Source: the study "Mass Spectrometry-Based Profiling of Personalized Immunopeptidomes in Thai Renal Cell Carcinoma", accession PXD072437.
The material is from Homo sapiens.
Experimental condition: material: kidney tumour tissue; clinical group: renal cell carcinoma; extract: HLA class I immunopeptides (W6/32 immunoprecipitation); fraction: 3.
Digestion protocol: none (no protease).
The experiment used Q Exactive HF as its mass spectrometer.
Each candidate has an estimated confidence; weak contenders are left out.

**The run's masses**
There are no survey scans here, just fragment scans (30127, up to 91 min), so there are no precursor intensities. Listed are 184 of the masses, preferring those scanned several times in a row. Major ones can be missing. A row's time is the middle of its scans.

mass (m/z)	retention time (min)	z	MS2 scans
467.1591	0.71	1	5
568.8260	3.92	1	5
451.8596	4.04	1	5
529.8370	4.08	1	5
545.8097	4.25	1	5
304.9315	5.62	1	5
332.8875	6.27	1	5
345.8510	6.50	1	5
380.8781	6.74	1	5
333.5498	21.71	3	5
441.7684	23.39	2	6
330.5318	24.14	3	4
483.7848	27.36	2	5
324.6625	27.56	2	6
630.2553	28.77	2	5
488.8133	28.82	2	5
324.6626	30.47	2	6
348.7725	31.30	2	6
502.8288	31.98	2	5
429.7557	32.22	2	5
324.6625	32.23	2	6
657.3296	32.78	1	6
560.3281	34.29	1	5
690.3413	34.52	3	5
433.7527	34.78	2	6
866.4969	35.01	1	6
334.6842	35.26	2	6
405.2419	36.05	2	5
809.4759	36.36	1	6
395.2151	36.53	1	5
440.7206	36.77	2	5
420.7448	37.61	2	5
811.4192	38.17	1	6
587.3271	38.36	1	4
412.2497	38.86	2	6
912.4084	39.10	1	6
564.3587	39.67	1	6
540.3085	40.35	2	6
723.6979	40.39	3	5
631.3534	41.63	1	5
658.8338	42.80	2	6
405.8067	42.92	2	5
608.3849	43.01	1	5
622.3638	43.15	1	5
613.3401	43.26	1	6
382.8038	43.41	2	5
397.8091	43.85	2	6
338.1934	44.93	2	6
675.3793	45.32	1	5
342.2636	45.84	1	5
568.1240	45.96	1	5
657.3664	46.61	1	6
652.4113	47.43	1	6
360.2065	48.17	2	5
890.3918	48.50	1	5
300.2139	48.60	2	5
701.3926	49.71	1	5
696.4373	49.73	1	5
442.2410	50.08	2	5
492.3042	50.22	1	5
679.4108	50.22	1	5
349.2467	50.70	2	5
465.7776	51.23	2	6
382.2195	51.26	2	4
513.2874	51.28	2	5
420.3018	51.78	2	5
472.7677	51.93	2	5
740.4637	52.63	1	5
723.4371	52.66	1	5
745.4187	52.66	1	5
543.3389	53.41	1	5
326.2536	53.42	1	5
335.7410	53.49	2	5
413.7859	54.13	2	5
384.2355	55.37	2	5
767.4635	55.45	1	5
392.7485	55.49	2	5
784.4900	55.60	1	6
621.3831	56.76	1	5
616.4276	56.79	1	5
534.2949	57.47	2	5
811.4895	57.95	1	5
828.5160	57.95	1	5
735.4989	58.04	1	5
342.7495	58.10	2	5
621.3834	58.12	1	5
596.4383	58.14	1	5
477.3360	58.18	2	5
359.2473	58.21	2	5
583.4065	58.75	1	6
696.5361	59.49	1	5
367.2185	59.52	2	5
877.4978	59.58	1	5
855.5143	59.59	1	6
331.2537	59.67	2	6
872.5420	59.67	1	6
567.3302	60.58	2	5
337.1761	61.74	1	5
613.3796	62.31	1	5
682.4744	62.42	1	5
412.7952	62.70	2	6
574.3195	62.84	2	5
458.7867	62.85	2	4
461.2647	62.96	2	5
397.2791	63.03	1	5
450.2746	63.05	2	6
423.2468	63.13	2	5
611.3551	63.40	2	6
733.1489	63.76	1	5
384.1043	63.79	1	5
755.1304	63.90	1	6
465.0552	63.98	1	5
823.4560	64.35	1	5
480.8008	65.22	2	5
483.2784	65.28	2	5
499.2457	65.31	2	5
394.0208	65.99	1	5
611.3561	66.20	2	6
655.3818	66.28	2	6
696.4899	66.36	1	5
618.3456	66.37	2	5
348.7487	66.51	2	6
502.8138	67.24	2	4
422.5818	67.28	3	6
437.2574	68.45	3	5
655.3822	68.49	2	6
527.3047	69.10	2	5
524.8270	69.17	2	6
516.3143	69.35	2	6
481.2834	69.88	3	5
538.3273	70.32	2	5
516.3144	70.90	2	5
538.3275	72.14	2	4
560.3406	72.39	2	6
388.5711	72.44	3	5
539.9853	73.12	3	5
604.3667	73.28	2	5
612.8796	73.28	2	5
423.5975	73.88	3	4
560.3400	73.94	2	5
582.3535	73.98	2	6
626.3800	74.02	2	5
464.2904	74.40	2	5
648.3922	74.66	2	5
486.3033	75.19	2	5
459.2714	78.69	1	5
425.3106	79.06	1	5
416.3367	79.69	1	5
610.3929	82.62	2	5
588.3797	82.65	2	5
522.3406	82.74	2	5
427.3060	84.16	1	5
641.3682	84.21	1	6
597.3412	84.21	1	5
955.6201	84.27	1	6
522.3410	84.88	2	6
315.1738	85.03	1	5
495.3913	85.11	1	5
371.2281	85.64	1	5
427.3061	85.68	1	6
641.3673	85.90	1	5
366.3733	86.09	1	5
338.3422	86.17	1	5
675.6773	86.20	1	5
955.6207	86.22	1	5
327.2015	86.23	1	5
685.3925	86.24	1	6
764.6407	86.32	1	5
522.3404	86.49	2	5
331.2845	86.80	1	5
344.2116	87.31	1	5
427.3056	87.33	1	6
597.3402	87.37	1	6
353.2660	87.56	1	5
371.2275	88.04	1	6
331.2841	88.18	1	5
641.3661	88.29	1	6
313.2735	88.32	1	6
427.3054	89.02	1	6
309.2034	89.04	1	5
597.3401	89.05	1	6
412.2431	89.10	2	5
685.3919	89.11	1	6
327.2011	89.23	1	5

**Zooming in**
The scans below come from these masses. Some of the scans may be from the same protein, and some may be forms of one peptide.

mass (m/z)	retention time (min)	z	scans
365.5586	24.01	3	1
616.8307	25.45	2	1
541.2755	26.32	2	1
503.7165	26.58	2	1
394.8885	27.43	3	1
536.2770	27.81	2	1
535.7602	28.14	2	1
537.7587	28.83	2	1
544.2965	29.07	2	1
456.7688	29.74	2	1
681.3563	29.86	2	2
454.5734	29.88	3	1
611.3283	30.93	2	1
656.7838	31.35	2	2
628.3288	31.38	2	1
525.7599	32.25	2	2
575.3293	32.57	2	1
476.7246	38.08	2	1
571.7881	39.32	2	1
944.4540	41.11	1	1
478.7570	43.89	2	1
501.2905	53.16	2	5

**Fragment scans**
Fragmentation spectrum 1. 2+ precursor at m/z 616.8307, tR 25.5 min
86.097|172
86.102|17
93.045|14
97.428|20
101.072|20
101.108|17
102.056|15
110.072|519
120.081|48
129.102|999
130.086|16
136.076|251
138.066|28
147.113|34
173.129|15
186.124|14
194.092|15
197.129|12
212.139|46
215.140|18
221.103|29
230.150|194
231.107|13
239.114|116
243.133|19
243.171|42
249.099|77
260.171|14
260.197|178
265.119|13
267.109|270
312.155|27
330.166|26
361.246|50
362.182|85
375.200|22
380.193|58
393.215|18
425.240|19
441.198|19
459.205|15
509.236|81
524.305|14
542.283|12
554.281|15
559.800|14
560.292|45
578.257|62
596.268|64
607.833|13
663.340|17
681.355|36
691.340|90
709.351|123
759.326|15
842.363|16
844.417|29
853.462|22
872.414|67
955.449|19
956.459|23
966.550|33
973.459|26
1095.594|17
Labelled peaks: 260.197 [y2 +KL] | 361.246 [y3 +T] | 524.305 [y4 +Y] | 853.462 [y7 +ESL] | 966.550 [y8 +I] | 1095.594 [y9 +E] | 267.109 [b2 +HE] | 380.193 [b3 +I] | 509.236 [b4 +E] | 596.268 [b5 +S] | 709.351 [b6 +L] | 872.414 [b7 +Y] | 973.459 [b8 +T] | 243.171 [y2-NH3] | 249.099 [b2-H2O] | 362.182 [b3-H2O] | 578.257 [b5-H2O] | 691.340 [b6-H2O] | 955.449 [b8-H2O] | 239.114 [a2] | 681.355 [a6] | 844.417 [a7] | 212.139 [TK-H2O internal] | 215.140 [EI-CO internal] | 230.150 [TK internal] | 243.133 [EI internal] | 265.119 [YT internal] | 312.155 [IES-H2O internal] | 330.166 [IES internal] | 375.200 [YTK-H2O internal] | 393.215 [YTK internal] | 86.097 [L/I immonium] | 101.108 [K immonium] | 102.056 [E immonium] | 110.072 [H immonium] | 136.076 [Y immonium] | 956.459 [b8-H2O M+1]
Rank 1: HEIESLYTKL (0.99)

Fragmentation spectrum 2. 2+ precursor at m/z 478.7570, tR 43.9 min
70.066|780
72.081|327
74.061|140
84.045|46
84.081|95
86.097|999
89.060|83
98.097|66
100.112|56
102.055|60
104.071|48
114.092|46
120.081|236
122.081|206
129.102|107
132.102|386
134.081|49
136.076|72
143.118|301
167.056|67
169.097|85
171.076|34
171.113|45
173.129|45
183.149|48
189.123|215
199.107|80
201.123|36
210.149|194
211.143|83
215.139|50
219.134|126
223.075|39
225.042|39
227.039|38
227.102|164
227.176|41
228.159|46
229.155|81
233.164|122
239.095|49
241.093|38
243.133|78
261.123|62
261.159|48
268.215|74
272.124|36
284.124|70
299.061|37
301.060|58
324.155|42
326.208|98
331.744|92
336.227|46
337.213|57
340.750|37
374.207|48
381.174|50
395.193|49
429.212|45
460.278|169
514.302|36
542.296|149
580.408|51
Labelled peaks: 132.102 [y1 +I] | 189.123 [y2 +G] | 211.143 [b2 +LP] | 374.207 [b3 +Y] | 542.296 [b5 +PA] | 114.092 [y1-H2O] | 171.113 [y2-H2O] | 183.149 [a2] | 514.302 [a5] | 284.124 [PEG internal] | 395.193 [PAPE internal] | 429.212 [PYPA internal] | 70.066 [P immonium] | 84.045 [E-H2O immonium] | 86.097 [L/I immonium] | 102.055 [E immonium] | 136.076 [Y immonium]
Rank 1: LPYPAPEGI (0.98)

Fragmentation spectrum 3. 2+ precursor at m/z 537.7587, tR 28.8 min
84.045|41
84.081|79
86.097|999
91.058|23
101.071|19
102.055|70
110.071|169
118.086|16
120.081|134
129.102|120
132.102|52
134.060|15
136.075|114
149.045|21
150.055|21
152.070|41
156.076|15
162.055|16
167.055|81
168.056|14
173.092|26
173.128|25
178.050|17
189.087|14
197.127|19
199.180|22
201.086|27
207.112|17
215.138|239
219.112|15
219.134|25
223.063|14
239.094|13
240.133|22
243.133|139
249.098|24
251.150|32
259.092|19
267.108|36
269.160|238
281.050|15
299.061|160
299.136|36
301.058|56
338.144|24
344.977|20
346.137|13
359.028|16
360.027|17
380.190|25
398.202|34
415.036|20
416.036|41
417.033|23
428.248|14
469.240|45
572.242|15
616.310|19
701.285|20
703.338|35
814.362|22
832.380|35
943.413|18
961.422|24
Labelled peaks: 132.102 [y1 +L] | 269.160 [y2 +H] | 398.202 [y3 +E] | 469.240 [y4 +A] | 616.310 [y5 +F] | 703.338 [y6 +S] | 832.380 [y7 +E] | 961.422 [y8 +E] | 243.133 [b2 +IE] | 943.413 [b8] | 251.150 [y2-H2O] | 380.190 [y3-H2O] | 215.138 [a2] | 173.092 [AE-CO internal] | 201.086 [AE internal] | 219.112 [FA internal] | 249.098 [EH-H2O internal] | 259.092 [EE internal] | 267.108 [EH internal] | 338.144 [AEH internal] | 84.045 [E-H2O immonium] | 86.097 [L/I immonium] | 102.055 [E immonium] | 110.071 [H immonium] | 120.081 [F immonium]
Rank 1: IEESFAEHL (0.99)

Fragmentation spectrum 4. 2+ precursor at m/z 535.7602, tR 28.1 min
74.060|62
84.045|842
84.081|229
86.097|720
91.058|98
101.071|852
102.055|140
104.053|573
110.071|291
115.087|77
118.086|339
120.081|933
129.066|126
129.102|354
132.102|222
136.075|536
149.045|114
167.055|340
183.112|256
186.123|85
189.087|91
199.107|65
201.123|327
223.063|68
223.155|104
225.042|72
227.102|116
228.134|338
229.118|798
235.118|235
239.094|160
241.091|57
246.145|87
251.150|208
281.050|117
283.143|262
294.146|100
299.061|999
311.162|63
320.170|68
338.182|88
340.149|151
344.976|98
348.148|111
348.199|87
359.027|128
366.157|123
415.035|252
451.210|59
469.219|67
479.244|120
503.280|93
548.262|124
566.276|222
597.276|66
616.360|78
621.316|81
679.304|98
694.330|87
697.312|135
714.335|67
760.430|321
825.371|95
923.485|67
Labelled peaks: 118.086 [y1 +V] | 246.145 [y2 +Q] | 366.157 [b3 +MPH] | 479.244 [b4 +L] | 566.276 [b5 +S] | 697.312 [b6 +M] | 825.371 [b7 +Q] | 228.134 [y2-H2O] | 229.118 [y2-NH3] | 348.148 [b3-H2O] | 548.262 [b5-H2O] | 679.304 [b6-H2O] | 320.170 [HLS-H2O internal] | 338.182 [HLS internal] | 469.219 [HLSM internal] | 694.330 [PHLSMQ internal] | 84.045 [Q-NH3 immonium] | 86.097 [L/I immonium] | 101.071 [Q immonium] | 104.053 [M immonium] | 110.071 [H immonium]
Rank 1: MPHLSMQQV (0.99)

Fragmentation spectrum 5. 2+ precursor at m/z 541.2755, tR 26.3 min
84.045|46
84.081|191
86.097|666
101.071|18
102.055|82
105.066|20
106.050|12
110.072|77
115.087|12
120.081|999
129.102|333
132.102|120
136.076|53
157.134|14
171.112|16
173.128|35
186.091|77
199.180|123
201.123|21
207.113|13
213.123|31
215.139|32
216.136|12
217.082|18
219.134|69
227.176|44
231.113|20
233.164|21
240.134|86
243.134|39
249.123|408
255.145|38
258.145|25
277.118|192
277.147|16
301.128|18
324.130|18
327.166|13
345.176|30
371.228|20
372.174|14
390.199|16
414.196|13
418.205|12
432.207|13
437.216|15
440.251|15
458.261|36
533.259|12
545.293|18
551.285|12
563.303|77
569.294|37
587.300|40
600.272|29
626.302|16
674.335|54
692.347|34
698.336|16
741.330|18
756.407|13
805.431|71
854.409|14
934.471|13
Labelled peaks: 132.102 [y1 +L] | 219.134 [y2 +S] | 563.303 [y5 +KSE] | 692.347 [y6 +E] | 805.431 [y7 +L] | 934.471 [y8 +E] | 277.118 [b2 +FE] | 390.199 [b3 +L] | 432.207 [b7(2+)] | 201.123 [y2-H2O] | 545.293 [y5-H2O] | 674.335 [y6-H2O] | 249.123 [a2] | 215.139 [EL-CO internal] | 216.136 [KS internal] | 217.082 [SE internal] | 240.134 [EK-H2O internal] | 243.134 [EL internal] | 258.145 [EK internal] | 327.166 [EKS-H2O internal] | 345.176 [EKS internal] | 371.228 [LEK internal] | 372.174 [ELE internal] | 458.261 [LEKS internal] | 84.045 [E-H2O immonium] | 84.081 [K-NH3 immonium] | 86.097 [L/I immonium] | 102.055 [E immonium] | 120.081 [F immonium]
Rank 1: FELEKSESL (0.99)

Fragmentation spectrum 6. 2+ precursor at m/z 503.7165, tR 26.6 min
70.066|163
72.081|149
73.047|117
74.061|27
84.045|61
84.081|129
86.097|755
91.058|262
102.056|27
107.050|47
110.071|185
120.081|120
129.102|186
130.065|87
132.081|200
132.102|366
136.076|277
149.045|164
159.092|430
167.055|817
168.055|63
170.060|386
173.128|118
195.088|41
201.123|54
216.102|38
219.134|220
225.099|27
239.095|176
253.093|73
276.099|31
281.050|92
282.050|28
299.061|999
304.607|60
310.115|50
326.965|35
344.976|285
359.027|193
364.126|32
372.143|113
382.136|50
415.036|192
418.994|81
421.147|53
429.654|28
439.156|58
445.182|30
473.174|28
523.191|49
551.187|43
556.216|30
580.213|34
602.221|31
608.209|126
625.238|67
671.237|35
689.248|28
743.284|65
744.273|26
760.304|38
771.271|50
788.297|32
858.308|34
Labelled peaks: 132.102 [y1 +L] | 219.134 [y2 +S] | 625.238 [b5] | 788.297 [b6 +Y] | 201.123 [y2-H2O] | 760.304 [a6] | 310.115 [DHG internal] | 364.126 [EDH-H2O internal] | 382.136 [EDH internal] | 439.156 [EDHG internal] | 445.182 [HGYS internal] | 473.174 [DHGY internal] | 84.045 [E-H2O immonium] | 86.097 [L/I immonium] | 102.056 [E immonium] | 110.071 [H immonium] | 136.076 [Y immonium] | 159.092 [W immonium]
Rank 1: WEDHGYSL (0.90)

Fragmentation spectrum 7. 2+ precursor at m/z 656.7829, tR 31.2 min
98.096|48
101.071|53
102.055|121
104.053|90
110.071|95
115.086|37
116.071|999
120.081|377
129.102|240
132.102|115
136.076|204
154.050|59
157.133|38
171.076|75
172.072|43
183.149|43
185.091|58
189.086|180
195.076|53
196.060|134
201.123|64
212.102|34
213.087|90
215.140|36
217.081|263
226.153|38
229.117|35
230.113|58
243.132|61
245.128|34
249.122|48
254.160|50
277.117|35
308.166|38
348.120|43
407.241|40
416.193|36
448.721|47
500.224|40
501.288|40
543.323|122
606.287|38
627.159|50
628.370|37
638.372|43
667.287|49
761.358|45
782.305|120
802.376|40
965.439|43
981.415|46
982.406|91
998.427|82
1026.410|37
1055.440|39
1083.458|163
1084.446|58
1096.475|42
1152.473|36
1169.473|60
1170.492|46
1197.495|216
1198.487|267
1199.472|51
Labelled peaks: 116.071 [y1 +P] | 230.113 [y2 +N] | 802.376 [y7] | 965.439 [y8 +Y] | 1096.475 [y9 +M] | 217.081 [b2 +SE] | 348.120 [b3 +M] | 667.287 [b5 +YR] | 782.305 [b6 +D] | 1083.458 [b9 +PFG] | 1197.495 [b10 +N] | 212.102 [y2-H2O] | 213.087 [y2-NH3] | 416.193 [y4-H2O] | 189.086 [a2] | 172.072 [GN internal] | 245.128 [PF internal] | 102.055 [E immonium] | 104.053 [M immonium] | 120.081 [F immonium] | 136.076 [Y immonium]
Rank 1: SEMYRDPFGNP (0.99)

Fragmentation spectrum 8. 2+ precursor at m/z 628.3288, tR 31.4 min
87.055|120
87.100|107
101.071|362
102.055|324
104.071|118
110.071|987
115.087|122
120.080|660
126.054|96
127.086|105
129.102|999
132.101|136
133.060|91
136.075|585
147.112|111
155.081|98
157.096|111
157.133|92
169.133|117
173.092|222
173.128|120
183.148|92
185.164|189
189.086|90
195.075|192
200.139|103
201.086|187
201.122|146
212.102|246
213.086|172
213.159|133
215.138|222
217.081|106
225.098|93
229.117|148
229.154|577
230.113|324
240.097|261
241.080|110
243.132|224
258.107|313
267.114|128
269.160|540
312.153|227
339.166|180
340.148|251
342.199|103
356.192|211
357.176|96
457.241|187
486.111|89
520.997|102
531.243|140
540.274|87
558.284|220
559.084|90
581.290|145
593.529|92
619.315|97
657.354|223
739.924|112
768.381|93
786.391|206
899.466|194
Labelled peaks: 132.101 [y1 +L] | 269.160 [y2 +H] | 356.192 [y3 +S] | 457.241 [y4 +T] | 558.284 [y5 +T] | 657.354 [y6 +V] | 786.391 [y7 +E] | 258.107 [b2 +QE] | 357.176 [b3 +V] | 540.274 [y5-H2O] | 768.381 [y7-H2O] | 240.097 [b2-H2O] | 241.080 [b2-NH3] | 339.166 [b3-H2O] | 340.148 [b3-NH3] | 581.290 [b5-H2O] | 101.071 [a1] | 230.113 [a2] | 619.315 [p-H2O(2+)] | 342.199 [EVL internal] | 102.055 [E immonium] | 110.071 [H immonium]
Rank 1: QEVLEVTTSHL (0.99)

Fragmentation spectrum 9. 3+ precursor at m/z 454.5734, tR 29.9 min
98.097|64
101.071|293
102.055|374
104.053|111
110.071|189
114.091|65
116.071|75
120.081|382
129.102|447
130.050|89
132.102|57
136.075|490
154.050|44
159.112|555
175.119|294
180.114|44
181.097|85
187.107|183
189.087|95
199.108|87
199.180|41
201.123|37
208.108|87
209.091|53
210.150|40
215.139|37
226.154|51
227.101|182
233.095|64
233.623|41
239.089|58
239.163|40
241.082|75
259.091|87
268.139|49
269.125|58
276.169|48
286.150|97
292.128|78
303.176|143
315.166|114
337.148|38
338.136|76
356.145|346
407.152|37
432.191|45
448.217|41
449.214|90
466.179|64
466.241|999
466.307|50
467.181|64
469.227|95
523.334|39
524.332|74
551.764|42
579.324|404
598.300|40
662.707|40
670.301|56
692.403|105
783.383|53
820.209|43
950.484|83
Labelled peaks: 175.119 [y1 +R] | 303.176 [y2 +Q] | 466.241 [y3 +Y] | 233.623 [y3(2+)] | 579.324 [y4 +I] | 692.403 [y5 +L] | 950.484 [y7 +EE] | 187.107 [b2 +SV] | 315.166 [b3 +Q] | 670.301 [b6 +PEE] | 783.383 [b7 +L] | 286.150 [y2-NH3] | 449.214 [y3-NH3] | 159.112 [a2] | 199.108 [PE-CO internal] | 209.091 [PE-H2O internal] | 227.101 [PE internal] | 241.082 [EE-H2O internal] | 259.091 [EE internal] | 292.128 [YQ internal] | 356.145 [PEE internal] | 469.227 [PEEL internal] | 101.071 [Q immonium] | 102.055 [E immonium] | 136.075 [Y immonium]
Rank 1: SVQPEELIYQR (0.99)

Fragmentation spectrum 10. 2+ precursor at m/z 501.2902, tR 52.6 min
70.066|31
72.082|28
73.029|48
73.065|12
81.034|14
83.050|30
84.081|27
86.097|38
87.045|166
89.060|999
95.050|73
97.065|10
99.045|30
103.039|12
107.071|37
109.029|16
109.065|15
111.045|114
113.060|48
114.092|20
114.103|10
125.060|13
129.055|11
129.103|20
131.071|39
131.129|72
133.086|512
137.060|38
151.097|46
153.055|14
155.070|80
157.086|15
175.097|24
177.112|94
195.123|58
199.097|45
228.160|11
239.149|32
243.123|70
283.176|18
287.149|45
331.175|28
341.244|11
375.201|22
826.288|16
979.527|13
Labelled peaks: none
Rank 1: unidentified

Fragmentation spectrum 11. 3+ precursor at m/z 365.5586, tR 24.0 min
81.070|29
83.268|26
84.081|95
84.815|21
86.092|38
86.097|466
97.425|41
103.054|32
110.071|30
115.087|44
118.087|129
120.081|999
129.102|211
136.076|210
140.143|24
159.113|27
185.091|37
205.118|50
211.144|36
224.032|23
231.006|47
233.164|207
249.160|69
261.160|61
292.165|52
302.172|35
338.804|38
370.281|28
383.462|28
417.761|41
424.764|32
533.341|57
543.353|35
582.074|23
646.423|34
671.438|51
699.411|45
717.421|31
Labelled peaks: 118.087 [y1 +V] | 205.118 [y2 +S] | 302.172 [y3 +P] | 543.353 [y5 +KL] | 671.438 [y6 +K] | 417.761 [y7(2+) +Y] | 261.160 [b2 +FL] | 233.164 [a2] | 185.091 [PS internal] | 211.144 [LP internal] | 292.165 [YK internal] | 370.281 [KKL internal] | 84.081 [K-NH3 immonium] | 86.097 [L/I immonium] | 120.081 [F immonium] | 136.076 [Y immonium]
Rank 1: FLYKKLPSV (0.99)

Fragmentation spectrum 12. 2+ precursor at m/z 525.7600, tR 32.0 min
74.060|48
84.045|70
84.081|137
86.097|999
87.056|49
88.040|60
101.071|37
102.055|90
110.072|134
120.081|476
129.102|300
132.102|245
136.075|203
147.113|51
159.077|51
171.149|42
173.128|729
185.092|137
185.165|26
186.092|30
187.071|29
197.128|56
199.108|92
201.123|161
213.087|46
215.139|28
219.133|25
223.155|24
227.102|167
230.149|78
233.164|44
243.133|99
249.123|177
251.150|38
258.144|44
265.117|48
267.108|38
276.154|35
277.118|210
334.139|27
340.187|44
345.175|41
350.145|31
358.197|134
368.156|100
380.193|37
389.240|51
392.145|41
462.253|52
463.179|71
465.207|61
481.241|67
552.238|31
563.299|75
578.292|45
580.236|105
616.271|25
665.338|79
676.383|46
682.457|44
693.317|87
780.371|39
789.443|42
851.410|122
Labelled peaks: 132.102 [y1 +I] | 358.197 [y3 +PE] | 213.087 [b2 +DP] | 580.236 [b5 +TEH] | 693.317 [b6 +I] | 243.133 [y2-H2O] | 340.187 [y3-H2O] | 88.040 [a1] | 185.092 [a2] | 552.238 [a5] | 350.145 [TEH-H2O internal] | 368.156 [TEH internal] | 380.193 [EHI internal] | 465.207 [PTEH internal] | 481.241 [TEHI internal] | 578.292 [PTEHI internal] | 74.060 [T immonium] | 84.045 [E-H2O immonium] | 86.097 [L/I immonium] | 102.055 [E immonium] | 110.072 [H immonium]
Rank 1: DPTEHIPEI (0.55)

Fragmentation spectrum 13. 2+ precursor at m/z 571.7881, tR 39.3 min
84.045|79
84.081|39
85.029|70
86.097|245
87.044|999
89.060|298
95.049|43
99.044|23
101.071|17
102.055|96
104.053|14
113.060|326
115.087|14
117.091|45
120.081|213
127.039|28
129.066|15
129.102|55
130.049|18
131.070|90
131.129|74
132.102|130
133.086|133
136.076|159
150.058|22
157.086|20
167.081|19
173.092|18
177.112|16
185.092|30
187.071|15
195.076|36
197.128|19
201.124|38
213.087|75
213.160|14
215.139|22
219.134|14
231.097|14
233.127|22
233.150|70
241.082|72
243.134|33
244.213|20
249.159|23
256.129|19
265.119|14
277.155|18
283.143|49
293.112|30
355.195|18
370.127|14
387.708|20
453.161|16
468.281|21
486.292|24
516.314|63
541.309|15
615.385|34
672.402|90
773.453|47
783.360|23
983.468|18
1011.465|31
Labelled peaks: 132.102 [y1 +L] | 516.314 [y4 +RVE] | 615.385 [y5 +V] | 672.402 [y6 +G] | 773.453 [y7 +T] | 241.082 [b2 +[Gln->pyro-Glu]-QE] | 370.127 [b3 +E] | 783.360 [b7] | 1011.465 [b9 +VE] | 243.134 [y2-H2O] | 453.161 [b4-H2O] | 84.045 [a1] | 213.087 [a2] | 86.097 [L/I immonium] | 101.071 [Q immonium] | 102.055 [E immonium]
Rank 1: [Gln->pyro-Glu]-QEETGVRVEL (0.99)

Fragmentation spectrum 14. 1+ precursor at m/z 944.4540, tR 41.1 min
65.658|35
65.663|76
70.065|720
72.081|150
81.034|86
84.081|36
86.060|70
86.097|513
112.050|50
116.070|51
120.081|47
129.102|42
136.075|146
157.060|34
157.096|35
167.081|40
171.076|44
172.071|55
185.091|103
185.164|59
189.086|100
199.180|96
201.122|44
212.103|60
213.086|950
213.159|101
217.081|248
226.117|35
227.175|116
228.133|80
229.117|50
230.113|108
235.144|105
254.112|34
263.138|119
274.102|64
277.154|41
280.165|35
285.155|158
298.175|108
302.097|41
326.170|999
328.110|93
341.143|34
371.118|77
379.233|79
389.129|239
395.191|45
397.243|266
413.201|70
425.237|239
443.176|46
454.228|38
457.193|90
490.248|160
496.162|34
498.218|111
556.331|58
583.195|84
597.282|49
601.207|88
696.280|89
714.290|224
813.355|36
Labelled peaks: 556.331 [y5] | 217.081 [b2 +SE] | 274.102 [b3 +G] | 389.129 [b4 +D] | 601.207 [b6 +PD] | 714.290 [b7 +L] | 813.355 [b8 +V] | 213.159 [y2-H2O] | 371.118 [b4-H2O] | 583.195 [b6-H2O] | 696.280 [b7-H2O] | 189.086 [a2] | 302.097 [EGD internal] | 326.170 [PDL internal] | 328.110 [DPD internal] | 425.237 [PDLV internal] | 70.065 [P immonium] | 72.081 [V immonium] | 86.097 [L/I immonium]
Rank 1: SEGDPDLVL (0.98)

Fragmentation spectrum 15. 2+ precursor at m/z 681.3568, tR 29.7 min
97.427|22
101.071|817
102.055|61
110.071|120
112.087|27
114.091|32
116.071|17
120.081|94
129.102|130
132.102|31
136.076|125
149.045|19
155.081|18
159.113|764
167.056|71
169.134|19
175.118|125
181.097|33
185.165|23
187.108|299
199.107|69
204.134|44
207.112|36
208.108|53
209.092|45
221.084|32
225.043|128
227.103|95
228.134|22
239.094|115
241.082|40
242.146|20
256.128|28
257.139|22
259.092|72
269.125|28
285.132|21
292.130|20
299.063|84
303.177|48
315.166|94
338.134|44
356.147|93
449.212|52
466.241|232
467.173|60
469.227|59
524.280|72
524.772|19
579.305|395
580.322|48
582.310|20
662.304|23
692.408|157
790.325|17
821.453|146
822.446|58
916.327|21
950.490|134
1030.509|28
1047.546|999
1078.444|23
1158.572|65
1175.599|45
The same neutral mass as scan 9, at another charge and at about the same time. Shared peaks include scan 9's b2, b3, y1, y2, y3, y5 and y7.
Labelled peaks: 175.118 [y1 +R] | 303.177 [y2 +Q] | 466.241 [y3 +Y] | 692.408 [y5 +LI] | 821.453 [y6 +E] | 950.490 [y7 +E] | 1047.546 [y8 +P] | 524.280 [y8(2+)] | 1175.599 [y9 +Q] | 187.108 [b2 +SV] | 315.166 [b3 +Q] | 449.212 [y3-NH3] | 1158.572 [y9-NH3] | 579.305 [y9-H2O(2+)] | 159.113 [a2] | 199.107 [PE-CO internal] | 209.092 [PE-H2O internal] | 227.103 [PE internal] | 228.134 [VQ internal] | 241.082 [EE-H2O internal] | 259.092 [EE internal] | 292.130 [YQ internal] | 338.134 [PEE-H2O internal] | 356.147 [PEE internal] | 469.227 [PEEL internal] | 582.310 [PEELI internal] | 101.071 [Q immonium] | 102.055 [E immonium] | 112.087 [R-NH3 immonium] | 136.076 [Y immonium]
Rank 1: SVQPEELIYQR (0.99)

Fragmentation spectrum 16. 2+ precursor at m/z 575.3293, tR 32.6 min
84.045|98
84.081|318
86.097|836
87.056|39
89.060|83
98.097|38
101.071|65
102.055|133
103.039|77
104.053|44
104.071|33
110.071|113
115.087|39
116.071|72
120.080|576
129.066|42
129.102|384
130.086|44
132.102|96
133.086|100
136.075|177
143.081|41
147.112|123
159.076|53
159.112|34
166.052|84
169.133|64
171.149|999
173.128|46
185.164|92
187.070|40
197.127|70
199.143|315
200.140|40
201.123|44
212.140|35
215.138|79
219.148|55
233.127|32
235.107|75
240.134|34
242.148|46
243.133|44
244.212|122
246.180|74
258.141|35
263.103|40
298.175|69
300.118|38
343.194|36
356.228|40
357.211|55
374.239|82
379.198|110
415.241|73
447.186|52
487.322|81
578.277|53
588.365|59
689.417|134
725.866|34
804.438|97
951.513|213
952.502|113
Labelled peaks: 147.112 [y1 +K] | 246.180 [y2 +V] | 374.239 [y3 +Q] | 487.322 [y4 +L] | 588.365 [y5 +T] | 689.417 [y6 +T] | 804.438 [y7 +D] | 951.513 [y8 +F] | 199.143 [b2 +VV] | 129.102 [y1-H2O] | 130.086 [y1-NH3] | 356.228 [y3-H2O] | 357.211 [y3-NH3] | 171.149 [a2] | 197.127 [TL-H2O internal] | 215.138 [TL internal] | 235.107 [FD-CO internal] | 242.148 [LQ internal] | 263.103 [FD internal] | 343.194 [TLQ internal] | 84.045 [Q-NH3 immonium] | 84.081 [K-NH3 immonium] | 86.097 [L/I immonium] | 101.071 [Q immonium] | 120.080 [F immonium]
Rank 1: VVFDTTLQVK (0.99)

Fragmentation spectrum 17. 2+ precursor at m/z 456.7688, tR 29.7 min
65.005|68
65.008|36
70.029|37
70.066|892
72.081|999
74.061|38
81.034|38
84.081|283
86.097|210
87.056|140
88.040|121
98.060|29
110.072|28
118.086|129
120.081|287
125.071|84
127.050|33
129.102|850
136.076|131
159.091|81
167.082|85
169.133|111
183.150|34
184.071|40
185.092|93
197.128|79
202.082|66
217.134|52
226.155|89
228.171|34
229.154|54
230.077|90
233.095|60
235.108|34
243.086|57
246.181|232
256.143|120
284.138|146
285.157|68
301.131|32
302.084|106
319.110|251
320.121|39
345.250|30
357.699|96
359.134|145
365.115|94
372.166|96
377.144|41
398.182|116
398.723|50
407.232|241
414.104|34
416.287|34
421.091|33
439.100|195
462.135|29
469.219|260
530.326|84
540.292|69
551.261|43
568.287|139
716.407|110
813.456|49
Labelled peaks: 118.086 [y1 +V] | 246.181 [y2 +K] | 345.250 [y3 +V] | 416.287 [y4 +A] | 530.326 [y5 +N] | 716.407 [y6 +W] | 813.456 [y7 +P] | 407.232 [y7(2+)] | 197.128 [b2 +VP] | 568.287 [b5 +WNA] | 228.171 [y2-H2O] | 229.154 [y2-NH3] | 398.723 [y7-NH3(2+)] | 551.261 [b5-NH3] | 169.133 [a2] | 540.292 [a5] | 285.157 [NAV internal] | 372.166 [WNA internal] | 398.182 [PWN internal] | 469.219 [PWNA internal] | 70.066 [P immonium] | 72.081 [V immonium] | 84.081 [K-NH3 immonium] | 87.056 [N immonium] | 159.091 [W immonium]
Rank 1: VPWNAVKV (0.99)

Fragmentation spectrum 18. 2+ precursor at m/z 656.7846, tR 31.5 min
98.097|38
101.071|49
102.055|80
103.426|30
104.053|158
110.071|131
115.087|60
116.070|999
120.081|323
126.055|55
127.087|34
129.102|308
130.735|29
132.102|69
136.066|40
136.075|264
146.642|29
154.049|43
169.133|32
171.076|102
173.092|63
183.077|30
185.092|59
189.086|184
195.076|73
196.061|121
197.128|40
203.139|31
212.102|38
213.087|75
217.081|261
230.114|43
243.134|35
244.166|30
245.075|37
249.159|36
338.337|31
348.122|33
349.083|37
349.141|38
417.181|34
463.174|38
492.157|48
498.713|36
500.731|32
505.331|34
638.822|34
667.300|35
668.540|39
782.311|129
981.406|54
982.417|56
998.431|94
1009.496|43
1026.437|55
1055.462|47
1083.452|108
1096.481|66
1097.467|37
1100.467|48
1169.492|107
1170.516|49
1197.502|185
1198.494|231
The same precursor as scan 7 and at about the same time. The peaks in common include that scan's b2, b3, b6, b9, b10, y1, y2 and y9.
Labelled peaks: 116.070 [y1 +P] | 230.114 [y2 +N] | 1096.481 [y9] | 217.081 [b2 +SE] | 348.122 [b3 +M] | 782.311 [b6 +YRD] | 1026.437 [b8 +PF] | 1083.452 [b9 +G] | 1197.502 [b10 +N] | 212.102 [y2-H2O] | 213.087 [y2-NH3] | 417.181 [y4-NH3] | 189.086 [a2] | 1055.462 [a9] | 102.055 [E immonium] | 104.053 [M immonium] | 120.081 [F immonium] | 136.075 [Y immonium]
Rank 1: SEMYRDPFGNP (0.99)

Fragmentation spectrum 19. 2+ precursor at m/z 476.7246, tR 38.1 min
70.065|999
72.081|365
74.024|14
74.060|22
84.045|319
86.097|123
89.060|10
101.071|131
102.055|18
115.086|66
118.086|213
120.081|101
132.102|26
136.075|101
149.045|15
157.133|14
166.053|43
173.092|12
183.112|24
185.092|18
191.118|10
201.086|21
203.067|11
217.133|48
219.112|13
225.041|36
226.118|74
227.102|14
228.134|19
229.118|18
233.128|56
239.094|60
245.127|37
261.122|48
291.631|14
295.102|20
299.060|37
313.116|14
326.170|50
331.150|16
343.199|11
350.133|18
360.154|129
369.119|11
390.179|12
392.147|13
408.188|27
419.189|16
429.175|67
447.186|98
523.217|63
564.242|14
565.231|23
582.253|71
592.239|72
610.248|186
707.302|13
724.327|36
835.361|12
Labelled peaks: 118.086 [y1 +V] | 343.199 [y3 +PQ] | 261.122 [b2 +YP] | 408.188 [b3 +F] | 523.217 [b4 +D] | 610.248 [b5 +S] | 707.302 [b6 +P] | 835.361 [b7 +Q] | 228.134 [y2-H2O] | 229.118 [y2-NH3] | 326.170 [y3-NH3] | 390.179 [b3-H2O] | 592.239 [b5-H2O] | 233.128 [a2] | 582.253 [a5] | 185.092 [SP internal] | 203.067 [DS internal] | 217.133 [PF-CO internal] | 226.118 [PQ internal] | 245.127 [PF internal] | 350.133 [FDS internal] | 360.154 [PFD internal] | 447.186 [PFDS internal] | 70.065 [P immonium] | 72.081 [V immonium] | 84.045 [Q-NH3 immonium] | 101.071 [Q immonium] | 120.081 [F immonium] | 136.075 [Y immonium]
Rank 1: YPFDSPQV (0.99)

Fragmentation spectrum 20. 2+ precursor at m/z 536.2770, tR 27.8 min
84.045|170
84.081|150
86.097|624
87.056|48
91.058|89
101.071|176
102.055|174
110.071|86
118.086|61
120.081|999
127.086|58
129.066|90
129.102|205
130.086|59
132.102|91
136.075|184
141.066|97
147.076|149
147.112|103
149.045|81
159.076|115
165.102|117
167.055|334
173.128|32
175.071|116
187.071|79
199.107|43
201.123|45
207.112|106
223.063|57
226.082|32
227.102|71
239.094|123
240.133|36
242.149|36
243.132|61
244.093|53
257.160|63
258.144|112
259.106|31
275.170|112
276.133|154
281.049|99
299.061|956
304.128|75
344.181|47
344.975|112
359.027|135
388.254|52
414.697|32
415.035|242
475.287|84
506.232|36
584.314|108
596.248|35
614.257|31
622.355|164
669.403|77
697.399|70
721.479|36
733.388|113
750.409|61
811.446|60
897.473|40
Labelled peaks: 147.112 [y1 +K] | 275.170 [y2 +Q] | 388.254 [y3 +I] | 475.287 [y4 +S] | 622.355 [y5 +F] | 750.409 [y6 +Q] | 897.473 [y7 +F] | 175.071 [b2 +SS] | 129.102 [y1-H2O] | 130.086 [y1-NH3] | 257.160 [y2-H2O] | 258.144 [y2-NH3] | 733.388 [y6-NH3] | 304.128 [b3-H2O] | 147.076 [a2] | 84.045 [Q-NH3 immonium] | 84.081 [K-NH3 immonium] | 86.097 [L/I immonium] | 101.071 [Q immonium] | 120.081 [F immonium]
Rank 1: SSFQFSIQK (0.99)

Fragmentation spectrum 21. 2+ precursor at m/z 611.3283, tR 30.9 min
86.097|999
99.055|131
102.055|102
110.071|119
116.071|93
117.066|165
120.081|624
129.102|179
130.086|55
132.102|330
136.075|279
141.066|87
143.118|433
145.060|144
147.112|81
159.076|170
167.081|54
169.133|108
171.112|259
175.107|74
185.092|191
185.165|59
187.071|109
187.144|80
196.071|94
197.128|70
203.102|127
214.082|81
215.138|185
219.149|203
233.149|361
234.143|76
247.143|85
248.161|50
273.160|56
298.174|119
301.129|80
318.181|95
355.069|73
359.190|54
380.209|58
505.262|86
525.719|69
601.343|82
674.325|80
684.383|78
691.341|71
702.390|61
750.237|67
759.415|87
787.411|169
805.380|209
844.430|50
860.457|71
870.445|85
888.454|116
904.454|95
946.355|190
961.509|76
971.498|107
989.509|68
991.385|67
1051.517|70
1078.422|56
Labelled peaks: 132.102 [y1 +L] | 233.149 [y2 +T] | 187.071 [b2 +GE] | 674.325 [b6] | 787.411 [b7 +L] | 888.454 [b8 +T] | 989.509 [b9 +T] | 215.138 [y2-H2O] | 870.445 [b8-H2O] | 971.498 [b9-H2O] | 159.076 [a2] | 759.415 [a7] | 860.457 [a8] | 961.509 [a9] | 601.343 [PRYAL internal] | 702.390 [PRYALT internal] | 86.097 [L/I immonium] | 102.055 [E immonium] | 136.075 [Y immonium]
Rank 1: GEPRYALTTTL (0.99)

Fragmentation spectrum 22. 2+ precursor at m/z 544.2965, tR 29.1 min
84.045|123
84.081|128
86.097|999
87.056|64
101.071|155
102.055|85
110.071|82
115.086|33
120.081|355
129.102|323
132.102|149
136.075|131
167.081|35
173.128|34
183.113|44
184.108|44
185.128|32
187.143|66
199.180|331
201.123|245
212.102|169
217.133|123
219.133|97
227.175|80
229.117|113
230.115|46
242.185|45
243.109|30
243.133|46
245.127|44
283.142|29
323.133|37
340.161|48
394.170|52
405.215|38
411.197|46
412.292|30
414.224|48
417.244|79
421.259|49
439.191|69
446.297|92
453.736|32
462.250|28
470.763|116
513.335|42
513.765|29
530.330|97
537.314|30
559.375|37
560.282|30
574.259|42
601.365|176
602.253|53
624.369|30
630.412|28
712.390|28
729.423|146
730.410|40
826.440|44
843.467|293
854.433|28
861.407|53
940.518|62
Labelled peaks: 132.102 [y1 +I] | 417.244 [y3 +RE] | 530.330 [y4 +L] | 601.365 [y5 +A] | 729.423 [y6 +Q] | 843.467 [y7 +N] | 940.518 [y8 +P] | 470.763 [y8(2+)] | 245.127 [b2 +FP] | 414.224 [b7(2+)] | 243.133 [y2-H2O] | 712.390 [y6-NH3] | 826.440 [y7-NH3] | 462.250 [y8-NH3(2+)] | 217.133 [a2] | 184.108 [PN-CO internal] | 185.128 [AL internal] | 212.102 [PN internal] | 243.109 [NQ internal] | 340.161 [PNQ internal] | 411.197 [PNQA internal] | 84.045 [E-H2O immonium] | 86.097 [L/I immonium] | 87.056 [N immonium] | 101.071 [Q immonium] | 102.055 [E immonium] | 120.081 [F immonium]
Rank 1: FPNQALREI (0.99)

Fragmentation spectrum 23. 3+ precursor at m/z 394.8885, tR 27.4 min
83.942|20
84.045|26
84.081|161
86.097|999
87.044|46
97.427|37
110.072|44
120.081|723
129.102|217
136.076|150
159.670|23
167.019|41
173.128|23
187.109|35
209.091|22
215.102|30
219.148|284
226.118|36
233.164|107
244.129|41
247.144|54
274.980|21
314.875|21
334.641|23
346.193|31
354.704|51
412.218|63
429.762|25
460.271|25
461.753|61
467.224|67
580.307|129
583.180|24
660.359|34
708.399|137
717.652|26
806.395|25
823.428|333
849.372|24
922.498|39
Labelled peaks: 467.224 [y3 +REY] | 580.307 [y4 +I] | 708.399 [y5 +K] | 354.704 [y5(2+)] | 823.428 [y6 +D] | 412.218 [y6(2+)] | 922.498 [y7 +V] | 461.753 [y7(2+)] | 346.193 [y5-NH3(2+)] | 806.395 [y6-NH3] | 233.164 [a2] | 187.109 [VD-CO internal] | 215.102 [VD internal] | 219.148 [FV-CO internal] | 244.129 [DK internal] | 247.144 [FV internal] | 84.045 [E-H2O immonium] | 84.081 [K-NH3 immonium] | 86.097 [L/I immonium] | 120.081 [F immonium] | 136.076 [Y immonium]
Rank 1: LFVDKIREY (0.99)

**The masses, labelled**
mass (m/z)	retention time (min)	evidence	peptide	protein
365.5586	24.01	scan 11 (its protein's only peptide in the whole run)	FLYKKLPSV	LAMTOR3 (rests on one peptide)
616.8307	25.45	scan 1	HEIESLYTKL	WNK1
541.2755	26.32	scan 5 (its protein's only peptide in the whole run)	FELEKSESL	SESN2 (rests on one peptide)
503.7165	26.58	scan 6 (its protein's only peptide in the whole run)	WEDHGYSL	SESN1 (or a close relative) (rests on one peptide)
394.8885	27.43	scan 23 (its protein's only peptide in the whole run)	LFVDKIREY	ATP5PF (rests on one peptide)
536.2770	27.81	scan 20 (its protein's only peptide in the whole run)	SSFQFSIQK	DSN1 (rests on one peptide)
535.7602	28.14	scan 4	MPHLSMQQV	URB1
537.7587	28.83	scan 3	IEESFAEHL	SMARCA2
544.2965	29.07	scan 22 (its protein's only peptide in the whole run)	FPNQALREI	CDK20 (rests on one peptide)
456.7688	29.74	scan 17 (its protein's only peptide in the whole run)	VPWNAVKV	CCAR2 (rests on one peptide)
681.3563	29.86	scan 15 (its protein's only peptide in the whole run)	SVQPEELIYQR	CC2D2A (rests on one peptide)
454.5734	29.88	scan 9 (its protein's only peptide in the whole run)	SVQPEELIYQR	CC2D2A (rests on one peptide)
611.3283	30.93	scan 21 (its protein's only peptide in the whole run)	GEPRYALTTTL	MYG1 (rests on one peptide)
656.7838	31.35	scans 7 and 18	SEMYRDPFGNP	DAB2
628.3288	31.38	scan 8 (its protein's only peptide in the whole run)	QEVLEVTTSHL	THAP5 (rests on one peptide)
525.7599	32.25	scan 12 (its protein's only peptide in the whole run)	DPTEHIPEI (uncertain)	RPF1, if the peptide is right (rests on one peptide)
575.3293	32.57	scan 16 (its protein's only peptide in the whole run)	VVFDTTLQVK	PRKAG2 (rests on one peptide)
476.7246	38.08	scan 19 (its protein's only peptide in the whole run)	YPFDSPQV	UBE2W (rests on one peptide)
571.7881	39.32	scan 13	[Gln->pyro-Glu]-QEETGVRVEL	WNK1
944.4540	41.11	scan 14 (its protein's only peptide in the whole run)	SEGDPDLVL	DHX35 (rests on one peptide)
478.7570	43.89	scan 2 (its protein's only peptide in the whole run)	LPYPAPEGI	BCOR (rests on one peptide)
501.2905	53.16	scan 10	unassigned	-

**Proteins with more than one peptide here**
- Scans 1 and 13: 2 peptides of Serine/threonine-protein kinase WNK1 (WNK1, Q9H4A3). These scans cover residues 480-489 and 2096-2105 of its 2382 residues.